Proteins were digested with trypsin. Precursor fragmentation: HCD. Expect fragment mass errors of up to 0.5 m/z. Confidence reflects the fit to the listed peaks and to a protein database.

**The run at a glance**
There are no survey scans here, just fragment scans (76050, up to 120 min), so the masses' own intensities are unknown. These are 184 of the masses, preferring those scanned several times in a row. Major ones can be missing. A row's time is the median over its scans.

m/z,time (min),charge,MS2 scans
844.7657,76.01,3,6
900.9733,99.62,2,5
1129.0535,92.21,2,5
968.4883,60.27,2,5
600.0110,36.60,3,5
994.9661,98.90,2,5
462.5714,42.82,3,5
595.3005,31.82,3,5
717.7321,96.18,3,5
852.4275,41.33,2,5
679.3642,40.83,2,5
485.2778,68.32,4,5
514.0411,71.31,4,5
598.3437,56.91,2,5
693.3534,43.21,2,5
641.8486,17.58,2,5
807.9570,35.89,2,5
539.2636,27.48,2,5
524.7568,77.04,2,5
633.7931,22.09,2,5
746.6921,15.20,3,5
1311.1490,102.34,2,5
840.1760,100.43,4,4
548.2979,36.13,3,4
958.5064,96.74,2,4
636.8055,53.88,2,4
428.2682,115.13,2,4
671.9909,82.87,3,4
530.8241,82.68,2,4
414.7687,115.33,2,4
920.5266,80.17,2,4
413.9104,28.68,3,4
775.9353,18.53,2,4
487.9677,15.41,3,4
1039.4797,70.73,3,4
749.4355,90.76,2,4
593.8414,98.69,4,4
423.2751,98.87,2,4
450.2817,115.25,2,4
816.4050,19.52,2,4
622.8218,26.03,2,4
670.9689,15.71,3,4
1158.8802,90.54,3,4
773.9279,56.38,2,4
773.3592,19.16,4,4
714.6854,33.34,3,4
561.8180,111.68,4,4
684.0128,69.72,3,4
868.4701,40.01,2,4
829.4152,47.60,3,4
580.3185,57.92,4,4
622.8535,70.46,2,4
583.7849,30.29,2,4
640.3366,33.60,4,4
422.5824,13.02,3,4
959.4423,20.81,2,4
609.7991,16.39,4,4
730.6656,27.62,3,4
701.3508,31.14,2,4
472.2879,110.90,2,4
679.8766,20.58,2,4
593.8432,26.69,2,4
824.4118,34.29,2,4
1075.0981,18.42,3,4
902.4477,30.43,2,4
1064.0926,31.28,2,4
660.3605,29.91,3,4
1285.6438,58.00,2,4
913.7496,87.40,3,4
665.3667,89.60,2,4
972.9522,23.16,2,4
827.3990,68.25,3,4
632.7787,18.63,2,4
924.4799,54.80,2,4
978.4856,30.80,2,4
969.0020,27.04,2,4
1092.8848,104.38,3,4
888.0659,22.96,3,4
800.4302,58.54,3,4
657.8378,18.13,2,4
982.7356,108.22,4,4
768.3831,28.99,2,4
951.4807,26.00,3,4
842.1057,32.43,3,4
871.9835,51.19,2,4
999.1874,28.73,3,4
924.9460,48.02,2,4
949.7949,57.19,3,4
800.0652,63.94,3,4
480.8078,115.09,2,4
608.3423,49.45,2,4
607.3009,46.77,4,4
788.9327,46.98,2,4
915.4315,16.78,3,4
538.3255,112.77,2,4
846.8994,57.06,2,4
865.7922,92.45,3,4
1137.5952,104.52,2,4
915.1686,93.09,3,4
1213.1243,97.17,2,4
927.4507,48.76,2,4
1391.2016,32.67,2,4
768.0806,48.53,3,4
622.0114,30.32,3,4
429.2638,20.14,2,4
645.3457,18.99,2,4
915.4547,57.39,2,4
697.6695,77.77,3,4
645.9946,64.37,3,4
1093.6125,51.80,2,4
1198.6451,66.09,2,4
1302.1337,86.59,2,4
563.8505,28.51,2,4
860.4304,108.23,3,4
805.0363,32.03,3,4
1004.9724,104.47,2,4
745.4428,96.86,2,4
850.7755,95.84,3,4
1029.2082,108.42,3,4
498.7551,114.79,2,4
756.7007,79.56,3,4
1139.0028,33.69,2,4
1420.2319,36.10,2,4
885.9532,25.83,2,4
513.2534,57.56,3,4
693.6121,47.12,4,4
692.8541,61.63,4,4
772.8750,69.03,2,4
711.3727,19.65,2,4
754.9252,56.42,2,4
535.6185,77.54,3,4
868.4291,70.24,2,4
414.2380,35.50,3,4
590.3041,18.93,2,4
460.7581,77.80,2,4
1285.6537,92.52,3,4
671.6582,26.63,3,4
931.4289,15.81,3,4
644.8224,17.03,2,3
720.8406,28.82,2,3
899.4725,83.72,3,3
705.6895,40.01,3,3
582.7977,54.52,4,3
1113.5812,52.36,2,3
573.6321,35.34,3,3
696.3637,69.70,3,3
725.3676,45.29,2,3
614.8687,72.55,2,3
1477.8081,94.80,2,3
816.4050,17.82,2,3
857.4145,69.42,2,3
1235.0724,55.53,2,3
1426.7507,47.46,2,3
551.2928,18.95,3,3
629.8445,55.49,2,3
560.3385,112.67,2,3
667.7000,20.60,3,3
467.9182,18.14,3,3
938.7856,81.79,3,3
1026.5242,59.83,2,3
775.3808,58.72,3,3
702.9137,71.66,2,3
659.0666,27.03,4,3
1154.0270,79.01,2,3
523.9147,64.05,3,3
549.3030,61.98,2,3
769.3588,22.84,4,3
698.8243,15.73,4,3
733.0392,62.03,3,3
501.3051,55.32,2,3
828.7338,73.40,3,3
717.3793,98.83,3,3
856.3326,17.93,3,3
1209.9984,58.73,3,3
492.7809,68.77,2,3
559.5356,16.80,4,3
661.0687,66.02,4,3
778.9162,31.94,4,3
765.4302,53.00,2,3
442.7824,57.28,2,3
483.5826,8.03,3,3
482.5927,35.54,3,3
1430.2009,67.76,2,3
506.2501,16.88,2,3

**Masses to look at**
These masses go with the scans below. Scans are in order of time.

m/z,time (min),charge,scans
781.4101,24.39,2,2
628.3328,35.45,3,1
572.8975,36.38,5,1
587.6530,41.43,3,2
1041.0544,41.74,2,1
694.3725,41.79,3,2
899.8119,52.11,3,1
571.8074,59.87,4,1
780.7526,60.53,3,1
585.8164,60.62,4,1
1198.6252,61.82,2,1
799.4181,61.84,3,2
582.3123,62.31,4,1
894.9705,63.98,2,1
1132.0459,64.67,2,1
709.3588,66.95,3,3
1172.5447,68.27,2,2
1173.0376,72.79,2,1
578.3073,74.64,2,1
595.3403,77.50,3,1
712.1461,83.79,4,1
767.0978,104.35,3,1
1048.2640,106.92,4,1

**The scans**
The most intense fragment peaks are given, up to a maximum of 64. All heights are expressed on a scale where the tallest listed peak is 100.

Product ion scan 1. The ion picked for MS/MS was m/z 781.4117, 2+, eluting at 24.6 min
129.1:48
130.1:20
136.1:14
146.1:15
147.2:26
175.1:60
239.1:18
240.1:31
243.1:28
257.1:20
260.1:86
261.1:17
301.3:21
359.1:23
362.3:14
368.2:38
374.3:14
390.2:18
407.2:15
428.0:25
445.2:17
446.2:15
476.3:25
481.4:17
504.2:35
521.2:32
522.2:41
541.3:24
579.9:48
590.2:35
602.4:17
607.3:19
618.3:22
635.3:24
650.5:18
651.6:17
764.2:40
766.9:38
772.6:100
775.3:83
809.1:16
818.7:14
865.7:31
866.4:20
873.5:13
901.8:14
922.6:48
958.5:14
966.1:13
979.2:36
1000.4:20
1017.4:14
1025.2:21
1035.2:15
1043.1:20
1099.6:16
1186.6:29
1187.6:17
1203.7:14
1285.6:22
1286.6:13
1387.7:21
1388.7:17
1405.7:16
Labelled peaks: -
Hits: unidentified

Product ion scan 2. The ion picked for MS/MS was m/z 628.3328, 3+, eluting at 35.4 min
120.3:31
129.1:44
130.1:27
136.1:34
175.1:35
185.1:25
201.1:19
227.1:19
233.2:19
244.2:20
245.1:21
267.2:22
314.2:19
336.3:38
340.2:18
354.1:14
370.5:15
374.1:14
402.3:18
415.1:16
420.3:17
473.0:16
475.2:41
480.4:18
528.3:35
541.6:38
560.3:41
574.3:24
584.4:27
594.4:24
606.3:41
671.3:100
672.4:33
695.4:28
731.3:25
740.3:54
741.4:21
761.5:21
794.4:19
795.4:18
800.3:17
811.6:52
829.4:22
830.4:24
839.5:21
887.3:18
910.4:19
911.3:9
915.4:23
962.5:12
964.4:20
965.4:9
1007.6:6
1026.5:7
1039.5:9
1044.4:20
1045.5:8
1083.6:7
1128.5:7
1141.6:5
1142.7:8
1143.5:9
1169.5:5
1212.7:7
Labelled peaks:
175.1 → y1
314.2 → b5(2+)
336.3 → y6(2+)
374.1 → y3
415.1 → b3
420.3 → b7(2+)
475.2 → y4
528.3 → b4
574.3 → y5
671.3 → y6
672.4 → y6 M+1
740.3 → b6
741.4 → b6 M+1
794.4 → y14-H2O(2+)
800.3 → y7
839.5 → b7
915.4 → y8
1026.5 → y9-H2O
1044.4 → y9
1045.5 → y9 M+1
1083.6 → b9
1143.5 → y10
1212.7 → b10
Hits:
* (+43.01)-PHHIVIVEDEPVTQAR (70%)

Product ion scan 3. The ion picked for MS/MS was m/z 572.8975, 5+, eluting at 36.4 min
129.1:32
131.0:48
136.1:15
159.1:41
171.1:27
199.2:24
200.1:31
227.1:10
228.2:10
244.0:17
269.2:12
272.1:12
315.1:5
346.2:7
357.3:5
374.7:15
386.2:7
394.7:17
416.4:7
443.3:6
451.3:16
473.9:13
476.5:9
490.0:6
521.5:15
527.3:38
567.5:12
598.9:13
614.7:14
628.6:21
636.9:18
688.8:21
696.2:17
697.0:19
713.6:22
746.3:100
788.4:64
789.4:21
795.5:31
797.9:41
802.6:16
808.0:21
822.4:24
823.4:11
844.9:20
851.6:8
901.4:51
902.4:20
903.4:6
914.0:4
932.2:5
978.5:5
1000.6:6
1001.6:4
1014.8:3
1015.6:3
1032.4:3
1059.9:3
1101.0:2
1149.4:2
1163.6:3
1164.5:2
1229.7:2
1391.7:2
Labelled peaks:
129.1 → y1-H2O
131.0 → a2
136.1 → Imm-Y
159.1 → b2
244.0 → a3
272.1 → b3
346.2 → y3
394.7 → y7(2+)
451.3 → y8(2+)
473.9 → b9(2+)
490.0 → b13(3+)
567.5 → b6
688.8 → y12-NH3(2+) or y12-H2O(2+)
788.4 → y7
789.4 → y7 M+1
797.9 → y20(3+)
822.4 → y14(2+)
901.4 → y8
902.4 → y8 M+1
1000.6 → y9
1001.6 → y9 M+1
1014.8 → y17(2+)
1163.6 → y10
1164.5 → y10 M+1
Hits:
* SALPTPHEIRN(+0.98)HLDDYVIGQEQAKK (85%)

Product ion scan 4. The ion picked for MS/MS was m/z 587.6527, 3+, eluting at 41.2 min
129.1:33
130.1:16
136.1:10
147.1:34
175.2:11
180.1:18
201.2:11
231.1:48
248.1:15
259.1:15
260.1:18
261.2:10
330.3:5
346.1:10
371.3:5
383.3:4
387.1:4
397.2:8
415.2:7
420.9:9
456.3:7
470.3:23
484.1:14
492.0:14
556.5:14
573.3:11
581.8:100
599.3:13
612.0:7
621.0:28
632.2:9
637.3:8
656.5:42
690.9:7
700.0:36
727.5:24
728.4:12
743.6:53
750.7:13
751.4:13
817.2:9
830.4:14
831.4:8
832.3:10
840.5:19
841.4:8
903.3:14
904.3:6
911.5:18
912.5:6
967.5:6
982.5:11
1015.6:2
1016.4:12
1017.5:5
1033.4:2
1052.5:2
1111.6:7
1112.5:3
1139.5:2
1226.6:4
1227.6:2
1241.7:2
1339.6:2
Labelled peaks:
129.1 → y1-H2O
147.1 → y1
248.1 → a2
259.1 → b2-NH3
260.1 → y2
346.1 → b3-NH3
371.3 → y10(3+)
420.9 → y7(2+)
456.3 → y8(2+)
470.3 → y4
492.0 → y9(2+)
556.5 → y10(2+)
599.3 → y5
612.0 → y11-H2O(2+)
621.0 → y11(2+)
632.2 → b6-H2O
637.3 → b12-H2O(2+)
656.5 → y12(2+)
690.9 → y13-H2O(2+)
700.0 → y13(2+)
727.5 → y6
728.4 → y6 M+1
743.6 → y14(2+)
751.4 → b14(2+)
817.2 → y15(2+)
832.3 → b8-H2O
840.5 → y7
841.4 → y7 M+1
903.3 → b9-H2O
911.5 → y8
912.5 → y8 M+1
982.5 → y9
1016.4 → b10-H2O
1111.6 → y10
1112.5 → y10 M+1
Hits:
* QFSSAEEAALKEPIIK (99%)

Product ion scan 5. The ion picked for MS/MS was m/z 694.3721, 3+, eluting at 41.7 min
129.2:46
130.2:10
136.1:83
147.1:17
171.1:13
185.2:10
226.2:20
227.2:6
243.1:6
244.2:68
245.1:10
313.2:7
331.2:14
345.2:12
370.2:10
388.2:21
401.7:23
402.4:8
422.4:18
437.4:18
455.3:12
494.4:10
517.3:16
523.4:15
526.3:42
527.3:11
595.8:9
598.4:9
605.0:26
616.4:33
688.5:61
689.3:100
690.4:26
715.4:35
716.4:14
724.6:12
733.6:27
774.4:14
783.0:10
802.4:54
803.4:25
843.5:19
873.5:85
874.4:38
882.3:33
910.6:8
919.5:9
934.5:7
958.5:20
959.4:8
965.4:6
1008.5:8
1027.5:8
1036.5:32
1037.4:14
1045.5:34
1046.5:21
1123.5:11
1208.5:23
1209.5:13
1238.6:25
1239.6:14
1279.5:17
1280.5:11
Labelled peaks:
129.2 → a1 or y1-H2O
136.1 → Imm-Y
147.1 → y1
226.2 → y2-H2O
243.1 → a2
244.2 → y2
313.2 → y3-H2O
331.2 → y3
345.2 → b6(2+)
370.2 → y4-H2O
388.2 → y4
401.7 → b7(2+)
422.4 → y8(2+)
437.4 → b8(2+)
455.3 → b4
517.3 → y5
523.4 → y10(2+)
526.3 → b5
527.3 → b5 M+1
595.8 → y11-H2O(2+)
598.4 → y6-H2O or y17-H2O(3+)
605.0 → y11(2+)
616.4 → y6
688.5 → precursor-H2O(3+)
689.3 → b6
690.4 → b6 M+1
715.4 → y7
716.4 → y7 M+1
724.6 → b13-H2O(2+)
733.6 → b13(2+)
783.0 → b14(2+)
802.4 → b7
803.4 → b7 M+1
843.5 → y8
873.5 → b8
874.4 → b8 M+1
910.6 → b17-H2O(2+)
919.5 → b17(2+)
958.5 → y9
959.4 → y9 M+1
1008.5 → a9
1027.5 → y10-H2O
1036.5 → b9
1037.4 → b9 M+1
1045.5 → y10
1046.5 → y10 M+1
1123.5 → b10
1208.5 → y11
1209.5 → y11 M+1
1238.6 → b11
1239.6 → b11 M+1
1279.5 → y12
1280.5 → y12 M+1
Hits:
* RNALAYLAYSDKVVEGSPK (99%)

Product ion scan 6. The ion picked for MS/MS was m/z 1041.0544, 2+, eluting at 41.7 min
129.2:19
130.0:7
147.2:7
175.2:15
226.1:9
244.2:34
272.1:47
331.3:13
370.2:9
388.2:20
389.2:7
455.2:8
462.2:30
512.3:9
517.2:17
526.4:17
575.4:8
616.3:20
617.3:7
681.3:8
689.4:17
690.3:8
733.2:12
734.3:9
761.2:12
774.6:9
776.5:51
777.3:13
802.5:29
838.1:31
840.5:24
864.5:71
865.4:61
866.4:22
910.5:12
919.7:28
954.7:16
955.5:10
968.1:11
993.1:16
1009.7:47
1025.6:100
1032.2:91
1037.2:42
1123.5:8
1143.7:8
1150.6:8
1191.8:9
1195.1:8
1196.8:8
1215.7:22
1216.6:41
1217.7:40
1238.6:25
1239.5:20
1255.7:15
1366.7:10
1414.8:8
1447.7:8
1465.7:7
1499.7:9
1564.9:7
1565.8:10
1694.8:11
The same neutral mass as scan 5, in a different charge state and at about the same time. The peaks in common include scan 5's b11, b17(2+), y1, y2, y3, y4, y5 and y6.
Labelled peaks:
129.2 → a1 or y1-H2O
147.2 → y1
226.1 → y2-H2O
244.2 → y2
331.3 → y3
370.2 → y4-H2O
388.2 → y4
389.2 → y4 M+1
455.2 → b4
517.2 → y5
526.4 → b5
616.3 → y6
617.3 → y6 M+1
689.4 → b6
690.3 → b6 M+1
802.5 → b7
919.7 → b17(2+)
968.1 → b18(2+)
1032.2 → precursor-H2O(2+)
1123.5 → b10
1238.6 → b11
1239.5 → b11 M+1
1366.7 → b12
1447.7 → b13-H2O
1465.7 → b13
1564.9 → b14
Hits:
* RNALAYLAYSDKVVEGSPK (99%)

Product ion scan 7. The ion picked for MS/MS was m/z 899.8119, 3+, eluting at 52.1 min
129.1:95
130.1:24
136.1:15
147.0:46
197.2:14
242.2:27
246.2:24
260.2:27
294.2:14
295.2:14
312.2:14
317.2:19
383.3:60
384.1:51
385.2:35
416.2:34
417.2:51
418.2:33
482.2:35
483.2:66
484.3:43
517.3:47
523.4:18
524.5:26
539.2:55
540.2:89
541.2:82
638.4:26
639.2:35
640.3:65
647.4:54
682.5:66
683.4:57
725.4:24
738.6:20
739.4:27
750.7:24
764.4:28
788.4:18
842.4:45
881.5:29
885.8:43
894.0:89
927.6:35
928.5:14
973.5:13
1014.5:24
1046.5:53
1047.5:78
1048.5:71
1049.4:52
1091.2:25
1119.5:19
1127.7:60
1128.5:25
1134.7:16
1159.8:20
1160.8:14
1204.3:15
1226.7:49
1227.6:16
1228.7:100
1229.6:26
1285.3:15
Labelled peaks:
129.1 → y1-H2O
147.0 → y1
242.2 → b2
246.2 → y2
312.2 → b3-NH3
317.2 → y3
517.3 → y5
638.4 → y17(3+)
764.4 → y14(2+)
842.4 → b15(2+)
885.8 → b16(2+)
894.0 → precursor-H2O(3+)
927.6 → y9
928.5 → y9 M+1
1014.5 → y10
1091.2 → b20(2+)
1127.7 → y21(2+)
1134.7 → b21(2+) or y11-NH3
1226.7 → b23(2+)
1228.7 → y23(2+)
1285.3 → y24(2+)
Hits:
* KISN(+0.98)GEGVERVFQTHSPVVDSIAVK (85%)

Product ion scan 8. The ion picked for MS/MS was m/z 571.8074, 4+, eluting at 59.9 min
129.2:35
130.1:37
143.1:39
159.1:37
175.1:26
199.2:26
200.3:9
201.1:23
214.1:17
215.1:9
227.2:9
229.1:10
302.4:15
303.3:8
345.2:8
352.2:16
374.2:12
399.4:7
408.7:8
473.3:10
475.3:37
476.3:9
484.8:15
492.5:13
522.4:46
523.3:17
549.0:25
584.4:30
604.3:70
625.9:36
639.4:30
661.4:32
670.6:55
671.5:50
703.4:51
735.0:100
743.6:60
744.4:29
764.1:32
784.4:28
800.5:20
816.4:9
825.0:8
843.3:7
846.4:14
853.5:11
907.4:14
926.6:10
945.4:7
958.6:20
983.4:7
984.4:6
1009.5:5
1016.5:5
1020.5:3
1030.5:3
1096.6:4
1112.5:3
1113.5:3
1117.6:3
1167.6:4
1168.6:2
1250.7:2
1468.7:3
Labelled peaks:
175.1 → y1
201.1 → b2-H2O
352.2 → y6(2+)
374.2 → y3
408.7 → y7(2+)
473.3 → y8(2+)
475.3 → y4
476.3 → y4 M+1
484.8 → b8(2+)
549.0 → b9(2+)
584.4 → b10(2+)
604.3 → y5
625.9 → b11-H2O(2+)
661.4 → b18(3+) or b12-H2O(2+)
670.6 → b12(2+)
703.4 → y6
735.0 → b13(2+)
764.1 → y14-H2O(2+)
816.4 → y7
853.5 → b7
907.4 → y16(2+)
945.4 → y8
1016.5 → y9
1096.6 → b9
1117.6 → y10
1167.6 → b10
1168.6 → b10 M+1
1250.7 → b11-H2O
1468.7 → b13
Hits:
* AFDHRLIDQATAEIVETAKR (99%)

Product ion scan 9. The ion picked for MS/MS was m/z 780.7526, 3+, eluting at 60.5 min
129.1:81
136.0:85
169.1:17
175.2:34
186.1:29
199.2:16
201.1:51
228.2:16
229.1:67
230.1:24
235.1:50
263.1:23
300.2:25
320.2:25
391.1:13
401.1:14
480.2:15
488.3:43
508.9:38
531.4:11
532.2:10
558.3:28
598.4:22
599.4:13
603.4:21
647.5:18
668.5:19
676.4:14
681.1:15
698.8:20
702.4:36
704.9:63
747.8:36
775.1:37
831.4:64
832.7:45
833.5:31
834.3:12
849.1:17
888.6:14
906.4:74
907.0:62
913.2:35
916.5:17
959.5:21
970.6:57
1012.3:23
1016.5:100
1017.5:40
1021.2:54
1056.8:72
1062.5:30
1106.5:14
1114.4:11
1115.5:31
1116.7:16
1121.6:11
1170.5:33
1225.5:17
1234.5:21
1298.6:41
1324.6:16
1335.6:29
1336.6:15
Labelled peaks:
136.0 → Imm-Y
175.2 → y1
201.1 → a2
229.1 → b2
300.2 → b3
401.1 → b4
480.2 → y8(2+)
488.3 → y4
508.9 → y9(2+)
558.3 → y10(2+)
603.4 → y5
647.5 → y17(3+) or b18(3+)
668.5 → y12(2+)
676.4 → b6
681.1 → y18(3+)
702.4 → y6
704.9 → y19(3+)
747.8 → y20(3+)
775.1 → precursor-H2O(3+)
831.4 → y7
906.4 → b8 or y16(2+)
959.5 → y8
970.6 → y17(2+) or b18(2+)
1016.5 → y9
1017.5 → y9 M+1
1021.2 → y18(2+)
1056.8 → y19(2+)
1062.5 → b10
1115.5 → y10
1116.7 → y10 M+1
1225.5 → b11
1324.6 → b12
1335.6 → y12
1336.6 → y12 M+1
Hits:
* VEATKFTEVGYVGKEVDSIIR (99%)

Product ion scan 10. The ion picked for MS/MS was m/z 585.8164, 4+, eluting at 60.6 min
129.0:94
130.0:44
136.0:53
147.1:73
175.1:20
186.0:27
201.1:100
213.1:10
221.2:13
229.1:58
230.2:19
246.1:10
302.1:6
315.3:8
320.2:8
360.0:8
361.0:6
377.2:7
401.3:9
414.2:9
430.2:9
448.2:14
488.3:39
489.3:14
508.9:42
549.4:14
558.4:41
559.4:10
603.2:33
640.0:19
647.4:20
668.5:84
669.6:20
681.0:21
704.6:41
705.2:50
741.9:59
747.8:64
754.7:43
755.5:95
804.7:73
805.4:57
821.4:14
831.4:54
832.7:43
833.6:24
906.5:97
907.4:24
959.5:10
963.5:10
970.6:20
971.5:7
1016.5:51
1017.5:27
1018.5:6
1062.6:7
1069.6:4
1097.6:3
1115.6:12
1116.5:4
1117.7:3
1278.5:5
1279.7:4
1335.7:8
Same neutral mass as scan 9, in a different charge state and at about the same time. The peaks in common include that scan's y9, y9(2+), y10, y10(2+), y12, y12(2+), y18(3+) and y20(3+).
Labelled peaks:
136.0 → Imm-Y
175.1 → y1
201.1 → a2
229.1 → b2
302.1 → y5(2+)
401.3 → y3
488.3 → y4
489.3 → y4 M+1
508.9 → y9(2+)
549.4 → y10-H2O(2+)
558.4 → y10(2+)
603.2 → y5
640.0 → y11(2+)
647.4 → y17(3+) or b18(3+)
668.5 → y12(2+)
681.0 → y18(3+)
747.8 → y20(3+)
755.5 → b14(2+)
831.4 → y7
832.7 → y15(2+)
906.5 → y16(2+) or b8
959.5 → y8
970.6 → y17(2+) or b18(2+)
1016.5 → y9
1017.5 → y9 M+1
1062.6 → b10
1097.6 → y10-H2O
1115.6 → y10
1116.5 → y10 M+1
1278.5 → y11
1279.7 → y11 M+1
1335.7 → y12
Hits:
* VEATKFTEVGYVGKEVDSIIR (99%)

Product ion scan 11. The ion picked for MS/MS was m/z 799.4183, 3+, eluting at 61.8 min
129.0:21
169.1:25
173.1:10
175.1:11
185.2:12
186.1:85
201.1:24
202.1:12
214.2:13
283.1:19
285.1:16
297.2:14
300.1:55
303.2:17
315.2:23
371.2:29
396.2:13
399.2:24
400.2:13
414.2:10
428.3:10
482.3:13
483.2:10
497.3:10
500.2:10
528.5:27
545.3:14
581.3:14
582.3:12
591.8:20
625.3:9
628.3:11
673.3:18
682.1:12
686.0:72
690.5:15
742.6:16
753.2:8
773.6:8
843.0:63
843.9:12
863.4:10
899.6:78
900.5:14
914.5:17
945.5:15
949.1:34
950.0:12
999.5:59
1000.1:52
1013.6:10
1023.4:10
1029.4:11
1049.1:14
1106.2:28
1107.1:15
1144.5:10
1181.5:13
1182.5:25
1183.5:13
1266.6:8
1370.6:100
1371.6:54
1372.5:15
Labelled peaks:
169.1 → b2-NH3
175.1 → y1
186.1 → b2
283.1 → b3-NH3
285.1 → y2-H2O
300.1 → b3
303.2 → y2
371.2 → a4
399.2 → b4
414.2 → y3-H2O
482.3 → b5-H2O
500.2 → b5
545.3 → y4
581.3 → b6-H2O
628.3 → y10-H2O(2+)
673.3 → y5
686.0 → y11(2+)
742.6 → y12(2+)
843.0 → y14(2+)
899.6 → y15(2+)
914.5 → y7
949.1 → y16(2+)
999.5 → y17(2+)
1029.4 → y8
1049.1 → y18(2+)
1106.2 → y19(2+)
1144.5 → y9
1370.6 → y11
1371.6 → y11 M+1
Hits:
* GQNVTVISNLPEDDIKQLEQR (99%)

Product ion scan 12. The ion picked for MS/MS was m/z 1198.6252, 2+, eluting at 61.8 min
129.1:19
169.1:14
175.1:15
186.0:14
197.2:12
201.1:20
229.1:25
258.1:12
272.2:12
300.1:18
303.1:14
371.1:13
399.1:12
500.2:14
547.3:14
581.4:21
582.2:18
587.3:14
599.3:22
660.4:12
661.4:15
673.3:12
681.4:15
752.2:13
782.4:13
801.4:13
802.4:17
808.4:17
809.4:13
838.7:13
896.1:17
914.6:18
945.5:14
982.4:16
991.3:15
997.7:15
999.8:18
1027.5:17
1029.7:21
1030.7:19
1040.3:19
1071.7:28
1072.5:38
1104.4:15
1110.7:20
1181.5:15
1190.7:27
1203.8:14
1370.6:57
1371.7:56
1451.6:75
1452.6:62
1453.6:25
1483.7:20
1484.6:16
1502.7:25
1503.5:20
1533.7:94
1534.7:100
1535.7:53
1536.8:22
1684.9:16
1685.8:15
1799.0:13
Same neutral mass as scan 11, at another charge and at about the same time. Shared peaks include that scan's b5, y1, y2, y5, y7, y8, y11 and y17(2+).
Labelled peaks:
169.1 → b2-NH3
175.1 → y1
186.0 → b2
272.2 → a3
300.1 → b3
303.1 → y2
371.1 → a4
399.1 → b4
500.2 → b5
581.4 → b6-H2O
599.3 → b6
673.3 → y5
782.4 → b8-NH3
801.4 → y6
914.6 → y7
999.8 → y17(2+)
1029.7 → y8
1370.6 → y11
1371.7 → y11 M+1
1483.7 → y12
1484.6 → y12 M+1
1684.9 → y14
1685.8 → y14 M+1
Hits:
* GQNVTVISNLPEDDIKQLEQR (99%)

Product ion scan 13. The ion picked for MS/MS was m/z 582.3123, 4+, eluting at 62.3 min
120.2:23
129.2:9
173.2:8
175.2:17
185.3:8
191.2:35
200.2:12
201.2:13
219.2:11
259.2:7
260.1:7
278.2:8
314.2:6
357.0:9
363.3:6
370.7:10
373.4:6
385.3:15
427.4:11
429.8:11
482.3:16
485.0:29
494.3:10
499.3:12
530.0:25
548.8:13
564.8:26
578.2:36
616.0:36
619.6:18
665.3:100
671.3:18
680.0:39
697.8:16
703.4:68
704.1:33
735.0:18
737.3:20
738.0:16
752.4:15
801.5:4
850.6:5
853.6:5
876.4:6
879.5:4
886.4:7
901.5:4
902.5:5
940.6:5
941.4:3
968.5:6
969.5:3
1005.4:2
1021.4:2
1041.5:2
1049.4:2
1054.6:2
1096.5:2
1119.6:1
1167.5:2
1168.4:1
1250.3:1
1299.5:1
Labelled peaks: -
Hits: unassigned

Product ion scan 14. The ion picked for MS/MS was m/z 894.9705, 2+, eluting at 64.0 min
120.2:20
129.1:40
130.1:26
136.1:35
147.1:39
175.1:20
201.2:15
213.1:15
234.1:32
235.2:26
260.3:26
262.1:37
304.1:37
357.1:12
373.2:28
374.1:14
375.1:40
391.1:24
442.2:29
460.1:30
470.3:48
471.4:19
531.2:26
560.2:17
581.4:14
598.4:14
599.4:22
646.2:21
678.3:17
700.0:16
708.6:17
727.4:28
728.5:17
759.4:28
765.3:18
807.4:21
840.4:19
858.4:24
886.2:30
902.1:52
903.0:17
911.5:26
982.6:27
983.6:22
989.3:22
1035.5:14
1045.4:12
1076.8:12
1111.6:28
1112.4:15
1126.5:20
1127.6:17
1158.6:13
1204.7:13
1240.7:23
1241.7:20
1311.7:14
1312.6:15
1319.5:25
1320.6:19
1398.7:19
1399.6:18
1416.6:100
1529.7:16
Relative to scan 4, this peptide measures about 27.99 Da heavier. The peaks in common include scan 4's y2, y4, y5, y6, y7, y8, y9 and y10. Shifted by that mass, divided by the ion's charge: that scan's b14(2+) to 765.3.
Labelled peaks:
129.1 → a1 or y1-H2O
147.1 → y1
260.3 → y2
304.1 → b2
373.2 → b3-H2O or y3
391.1 → b3
460.1 → b4-H2O
470.3 → y4
471.4 → y4 M+1
531.2 → b5-H2O
581.4 → y5-H2O
599.4 → y5
678.3 → b6
727.4 → y6
728.5 → y6 M+1
765.3 → b14(2+)
807.4 → b7
840.4 → y7
886.2 → precursor-H2O(2+)
911.5 → y8
982.6 → y9
1045.4 → b10-NH3
1111.6 → y10
1112.4 → y10 M+1
1240.7 → y11
1241.7 → y11 M+1
1311.7 → y12
1319.5 → b12
1320.6 → b12 M+1
1398.7 → y13
1416.6 → b13
1529.7 → b14
Hits:
* (+27.99)-QFSSAEEAALKEPIIK (90%)

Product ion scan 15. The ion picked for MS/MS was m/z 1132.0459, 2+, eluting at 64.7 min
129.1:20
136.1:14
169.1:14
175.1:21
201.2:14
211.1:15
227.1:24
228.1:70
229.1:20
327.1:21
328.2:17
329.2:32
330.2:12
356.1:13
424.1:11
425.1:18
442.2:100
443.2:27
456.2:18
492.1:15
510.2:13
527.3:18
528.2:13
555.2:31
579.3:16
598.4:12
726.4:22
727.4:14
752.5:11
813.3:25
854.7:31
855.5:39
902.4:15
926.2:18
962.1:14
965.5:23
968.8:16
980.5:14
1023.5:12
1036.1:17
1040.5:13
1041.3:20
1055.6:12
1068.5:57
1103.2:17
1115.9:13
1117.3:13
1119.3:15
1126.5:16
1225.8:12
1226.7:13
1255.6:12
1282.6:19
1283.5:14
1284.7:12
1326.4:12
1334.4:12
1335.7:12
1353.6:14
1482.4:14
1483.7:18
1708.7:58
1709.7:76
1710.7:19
Labelled peaks:
175.1 → y1
211.1 → b2-NH3
228.1 → b2
327.1 → b3
424.1 → b4-H2O
425.1 → b4-NH3
442.2 → b4
443.2 → b4 M+1
492.1 → y4
527.3 → a5
555.2 → b5
579.3 → y5
726.4 → y6
813.3 → y7
854.7 → y15(2+)
968.8 → y17(2+)
1023.5 → y9-NH3
1040.5 → y9
1282.6 → y11
1283.5 → y11 M+1
1335.7 → y12-H2O
1353.6 → y12
1708.7 → y15
1709.7 → y15 M+1
Hits:
* INVDIPEEANQNLSFSSTER (99%)

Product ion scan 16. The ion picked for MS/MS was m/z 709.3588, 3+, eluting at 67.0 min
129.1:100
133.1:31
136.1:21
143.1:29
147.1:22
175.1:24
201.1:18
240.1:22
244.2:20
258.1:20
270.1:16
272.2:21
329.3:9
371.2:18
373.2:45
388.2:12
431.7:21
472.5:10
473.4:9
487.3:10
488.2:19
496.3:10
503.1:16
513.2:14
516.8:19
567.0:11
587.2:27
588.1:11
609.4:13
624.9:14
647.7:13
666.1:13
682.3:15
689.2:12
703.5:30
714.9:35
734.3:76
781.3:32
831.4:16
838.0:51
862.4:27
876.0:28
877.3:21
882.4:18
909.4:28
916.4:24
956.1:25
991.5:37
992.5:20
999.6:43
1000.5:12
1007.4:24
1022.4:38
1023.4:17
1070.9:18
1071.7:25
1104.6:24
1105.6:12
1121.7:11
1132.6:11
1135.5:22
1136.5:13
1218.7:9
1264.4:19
Labelled peaks:
175.1 → y1
272.2 → y2
373.2 → y3
431.7 → y7(2+)
488.2 → y4
496.3 → y8(2+)
587.2 → y5
588.1 → y5 M+1
609.4 → y10(2+)
689.2 → b6-H2O
703.5 → precursor-H2O(3+)
734.3 → y6
862.4 → y7
877.3 → b15(2+)
882.4 → y15(2+)
909.4 → b8
956.1 → y16(2+)
991.5 → y8
992.5 → y8 M+1
999.6 → y17(2+)
1022.4 → b9
1023.4 → b9 M+1
1104.6 → y9
1105.6 → y9 M+1
1135.5 → b10
1136.5 → b10 M+1
1264.4 → b11
Hits:
* KSFNDDAMLIEKFVDTPR (99%)

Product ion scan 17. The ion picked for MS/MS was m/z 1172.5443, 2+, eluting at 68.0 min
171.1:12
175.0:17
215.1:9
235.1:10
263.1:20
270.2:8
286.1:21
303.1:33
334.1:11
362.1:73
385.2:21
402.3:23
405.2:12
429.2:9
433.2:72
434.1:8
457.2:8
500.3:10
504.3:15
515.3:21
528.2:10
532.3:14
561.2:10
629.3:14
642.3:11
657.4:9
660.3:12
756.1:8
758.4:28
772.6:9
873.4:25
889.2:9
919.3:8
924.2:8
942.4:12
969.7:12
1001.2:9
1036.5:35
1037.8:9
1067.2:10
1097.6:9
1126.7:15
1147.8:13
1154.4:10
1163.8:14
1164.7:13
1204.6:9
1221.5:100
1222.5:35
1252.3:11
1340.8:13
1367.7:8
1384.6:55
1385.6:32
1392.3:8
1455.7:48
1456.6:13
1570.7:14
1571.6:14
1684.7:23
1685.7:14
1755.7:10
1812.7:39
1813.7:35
Labelled peaks:
175.0 → y1
235.1 → a2
263.1 → b2
286.1 → y2-NH3
303.1 → y2
334.1 → a3
362.1 → b3
385.2 → y3-NH3
402.3 → y3
405.2 → a4
433.2 → b4
434.1 → b4 M+1
504.3 → a5
515.3 → y4
532.3 → b5
561.2 → a6
629.3 → y5
642.3 → b7-H2O
660.3 → b7
758.4 → y6
873.4 → y7
889.2 → b9
942.4 → b10-H2O
1036.5 → y8
1163.8 → precursor-H2O(2+)
1204.6 → y10-NH3
1221.5 → y10
1222.5 → y10 M+1
1384.6 → y11
1385.6 → y11 M+1
1455.7 → y12
1456.6 → y12 M+1
1570.7 → y13
1571.6 → y13 M+1
1684.7 → y14
1685.7 → y14 M+1
1755.7 → y15
1812.7 → y16
1813.7 → y16 M+1
Hits:
* FDVAVGANDAYGQYDENLVQR (99%)

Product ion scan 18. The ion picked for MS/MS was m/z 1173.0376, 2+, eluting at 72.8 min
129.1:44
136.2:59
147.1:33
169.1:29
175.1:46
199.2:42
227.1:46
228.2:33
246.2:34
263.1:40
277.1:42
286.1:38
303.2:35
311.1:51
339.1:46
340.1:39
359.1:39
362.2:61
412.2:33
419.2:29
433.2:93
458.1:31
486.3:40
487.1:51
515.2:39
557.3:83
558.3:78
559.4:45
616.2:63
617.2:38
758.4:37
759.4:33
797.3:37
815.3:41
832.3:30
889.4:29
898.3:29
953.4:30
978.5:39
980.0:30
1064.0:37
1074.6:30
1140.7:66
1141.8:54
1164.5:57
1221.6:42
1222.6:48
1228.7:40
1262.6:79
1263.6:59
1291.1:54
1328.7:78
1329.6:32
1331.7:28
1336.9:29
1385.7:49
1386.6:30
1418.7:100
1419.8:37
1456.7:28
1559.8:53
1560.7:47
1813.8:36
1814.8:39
Against scan 17, this peptide measures about 0.99 Da heavier. Shared peaks include that scan's b2, b3, b4, b9, y1, y2 and y4.
Labelled peaks:
136.2 → Imm-Y
175.1 → y1
263.1 → b2
303.2 → y2
362.2 → b3
433.2 → b4
515.2 → y4
889.4 → b9
898.3 → y16-H2O(2+)
1222.6 → y10
1385.7 → y11
1386.6 → y11 M+1
1456.7 → y12
1813.8 → y16
1814.8 → y16 M+1
Hits:
* FDVAVGANDAYGQYDEN(+0.98)LVQR (90%)
* FDVAVGANDAYGQ(+0.98)YDENLVQR (10%)

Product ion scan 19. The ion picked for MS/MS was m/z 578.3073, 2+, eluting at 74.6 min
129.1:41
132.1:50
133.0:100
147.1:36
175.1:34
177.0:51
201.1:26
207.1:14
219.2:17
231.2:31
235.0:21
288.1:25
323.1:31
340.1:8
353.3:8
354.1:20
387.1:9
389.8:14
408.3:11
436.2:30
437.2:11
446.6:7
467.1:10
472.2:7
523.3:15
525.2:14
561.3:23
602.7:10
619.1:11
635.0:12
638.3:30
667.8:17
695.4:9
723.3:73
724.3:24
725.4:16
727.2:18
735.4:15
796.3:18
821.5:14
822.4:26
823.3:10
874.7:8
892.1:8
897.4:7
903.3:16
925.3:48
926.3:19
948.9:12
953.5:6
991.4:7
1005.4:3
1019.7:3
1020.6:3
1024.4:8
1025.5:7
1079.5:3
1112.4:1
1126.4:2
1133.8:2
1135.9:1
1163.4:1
Labelled peaks:
132.1 → y1
175.1 → a2
231.2 → y2
525.2 → b5
638.3 → b6
796.3 → b8
897.4 → a9
925.3 → b9
926.3 → b9 M+1
953.5 → y9
1024.4 → b10 or y10
Hits:
* MAPPQISAEVL (99%)

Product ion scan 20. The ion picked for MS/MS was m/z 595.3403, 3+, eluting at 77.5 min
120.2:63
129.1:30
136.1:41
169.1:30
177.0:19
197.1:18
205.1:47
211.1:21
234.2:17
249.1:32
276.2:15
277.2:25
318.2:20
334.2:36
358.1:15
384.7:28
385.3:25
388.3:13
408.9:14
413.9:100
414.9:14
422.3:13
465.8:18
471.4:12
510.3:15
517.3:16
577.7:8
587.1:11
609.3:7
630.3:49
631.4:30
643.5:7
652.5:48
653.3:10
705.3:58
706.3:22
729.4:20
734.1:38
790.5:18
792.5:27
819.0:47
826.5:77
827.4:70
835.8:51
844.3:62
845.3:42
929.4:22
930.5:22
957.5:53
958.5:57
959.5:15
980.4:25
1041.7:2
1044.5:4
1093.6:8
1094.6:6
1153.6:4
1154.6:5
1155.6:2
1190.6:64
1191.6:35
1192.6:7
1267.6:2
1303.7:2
Labelled peaks:
129.1 → y1-H2O
388.3 → y4
413.9 → y8(2+)
517.3 → y5
577.7 → b10(2+)
630.3 → y6
729.4 → y7
734.1 → b13(2+)
819.0 → b15(2+)
826.5 → y8
835.8 → y15(2+)
844.3 → b7
845.3 → b7 M+1
957.5 → b8
1153.6 → b10
Hits:
* ISNIREMLPVLEAVAK with an M+1 precursor (90%)

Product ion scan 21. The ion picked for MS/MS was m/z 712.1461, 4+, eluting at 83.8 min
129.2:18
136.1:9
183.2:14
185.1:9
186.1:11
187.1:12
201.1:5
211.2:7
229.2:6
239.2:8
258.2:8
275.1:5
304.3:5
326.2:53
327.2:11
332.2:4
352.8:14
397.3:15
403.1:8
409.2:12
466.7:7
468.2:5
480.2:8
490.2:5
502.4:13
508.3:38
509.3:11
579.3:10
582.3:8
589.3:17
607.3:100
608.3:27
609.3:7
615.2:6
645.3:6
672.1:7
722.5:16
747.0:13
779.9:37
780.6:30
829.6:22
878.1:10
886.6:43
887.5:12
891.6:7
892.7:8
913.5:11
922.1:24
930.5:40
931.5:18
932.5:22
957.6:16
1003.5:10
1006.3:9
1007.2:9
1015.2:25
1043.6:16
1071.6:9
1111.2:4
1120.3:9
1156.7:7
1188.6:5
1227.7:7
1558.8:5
Labelled peaks: -
Hits: unknown

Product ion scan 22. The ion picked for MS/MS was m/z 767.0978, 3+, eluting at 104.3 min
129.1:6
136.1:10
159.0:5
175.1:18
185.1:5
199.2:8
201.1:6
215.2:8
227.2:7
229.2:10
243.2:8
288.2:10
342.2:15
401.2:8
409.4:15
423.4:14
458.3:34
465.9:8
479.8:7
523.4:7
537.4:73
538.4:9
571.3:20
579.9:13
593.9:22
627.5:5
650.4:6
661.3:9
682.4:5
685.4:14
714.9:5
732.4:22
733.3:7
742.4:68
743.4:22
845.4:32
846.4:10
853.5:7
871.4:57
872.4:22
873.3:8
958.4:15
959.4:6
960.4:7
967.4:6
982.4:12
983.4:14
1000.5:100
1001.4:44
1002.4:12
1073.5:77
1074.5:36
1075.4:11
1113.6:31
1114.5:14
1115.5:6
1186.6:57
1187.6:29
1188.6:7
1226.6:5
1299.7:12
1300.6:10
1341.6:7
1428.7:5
Labelled peaks:
175.1 → y1
201.1 → y3(2+)
288.2 → y2
401.2 → y3
423.4 → b8(2+)
458.3 → y4
479.8 → b9(2+)
537.4 → b10(2+)
571.3 → y5
593.9 → b11(2+)
650.4 → b12(2+)
661.3 → b6
685.4 → y6
714.9 → b13(2+)
732.4 → b7
733.3 → b7 M+1
742.4 → y7
743.4 → y7 M+1
845.4 → b8
846.4 → b8 M+1
853.5 → y8-H2O
871.4 → y8
872.4 → y8 M+1
958.4 → b9
959.4 → b9 M+1
982.4 → y9-H2O
983.4 → y9-NH3 or y18(2+)
1000.5 → y9
1001.4 → y9 M+1
1073.5 → b10
1074.5 → b10 M+1
1113.6 → y10
1114.5 → y10 M+1
1186.6 → b11
1187.6 → b11 M+1
1226.6 → y11
1299.7 → b12
1300.6 → b12 M+1
1341.6 → y12
1428.7 → b13
Hits:
* YGNRGLALLDLIEEGNLGLIR (99%)

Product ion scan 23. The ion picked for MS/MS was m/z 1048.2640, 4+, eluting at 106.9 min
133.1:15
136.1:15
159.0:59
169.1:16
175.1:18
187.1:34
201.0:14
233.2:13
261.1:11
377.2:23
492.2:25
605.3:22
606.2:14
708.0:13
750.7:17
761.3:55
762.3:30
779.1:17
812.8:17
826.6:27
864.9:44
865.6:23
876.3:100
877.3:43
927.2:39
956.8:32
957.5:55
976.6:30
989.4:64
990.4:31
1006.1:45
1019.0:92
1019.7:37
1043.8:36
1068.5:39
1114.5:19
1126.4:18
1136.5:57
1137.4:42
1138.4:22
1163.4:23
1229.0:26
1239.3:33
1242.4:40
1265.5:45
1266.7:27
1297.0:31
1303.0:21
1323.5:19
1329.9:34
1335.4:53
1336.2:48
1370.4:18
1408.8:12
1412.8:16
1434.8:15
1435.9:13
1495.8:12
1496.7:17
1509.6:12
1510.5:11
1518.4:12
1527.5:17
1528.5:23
Labelled peaks:
136.1 → Imm-Y
159.0 → a2
175.1 → y1
187.1 → b2
377.2 → y3
492.2 → y4
605.3 → y5
761.3 → y7
762.3 → y7 M+1
826.6 → y21(3+)
864.9 → y22(3+)
876.3 → y8
877.3 → y8 M+1
989.4 → y9
990.4 → y9 M+1
1019.0 → b27(3+)
1043.8 → precursor-H2O(4+)
1114.5 → b10
1136.5 → y10
1137.4 → y10 M+1
1239.3 → y21(2+)
1265.5 → y11
1266.7 → y11 M+1
1297.0 → y22(2+)
1303.0 → y34(3+)
1323.5 → b24-H2O(2+)
1335.4 → y35(3+)
1509.6 → y13-NH3
1510.5 → y13-NH3 M+1
1527.5 → b27(2+)
Hits:
* SVPAIFLDRDGTINVDHGYVHEIDNFEFIDGVIDAMR (99%)

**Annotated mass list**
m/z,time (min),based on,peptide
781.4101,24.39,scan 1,not assigned
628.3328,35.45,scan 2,(+43.01)-PHHIVIVEDEPVTQAR (uncertain)
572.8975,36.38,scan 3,SALPTPHEIRN(+0.98)HLDDYVIGQEQAKK
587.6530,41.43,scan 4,QFSSAEEAALKEPIIK
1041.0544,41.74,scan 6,RNALAYLAYSDKVVEGSPK
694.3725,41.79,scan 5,RNALAYLAYSDKVVEGSPK
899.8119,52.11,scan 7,KISN(+0.98)GEGVERVFQTHSPVVDSIAVK
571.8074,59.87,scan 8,AFDHRLIDQATAEIVETAKR
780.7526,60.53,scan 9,VEATKFTEVGYVGKEVDSIIR
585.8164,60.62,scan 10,VEATKFTEVGYVGKEVDSIIR
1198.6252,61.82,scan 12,GQNVTVISNLPEDDIKQLEQR
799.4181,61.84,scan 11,GQNVTVISNLPEDDIKQLEQR
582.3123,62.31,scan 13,not assigned
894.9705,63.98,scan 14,(+27.99)-QFSSAEEAALKEPIIK
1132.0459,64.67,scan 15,INVDIPEEANQNLSFSSTER
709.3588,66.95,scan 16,KSFNDDAMLIEKFVDTPR
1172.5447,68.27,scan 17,FDVAVGANDAYGQYDENLVQR
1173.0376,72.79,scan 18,FDVAVGANDAYGQYDEN(+0.98)LVQR (site uncertain)
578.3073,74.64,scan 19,MAPPQISAEVL
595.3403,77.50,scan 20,ISNIREMLPVLEAVAK with an M+1 precursor
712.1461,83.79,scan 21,not assigned
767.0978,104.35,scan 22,YGNRGLALLDLIEEGNLGLIR
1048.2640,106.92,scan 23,SVPAIFLDRDGTINVDHGYVHEIDNFEFIDGVIDAMR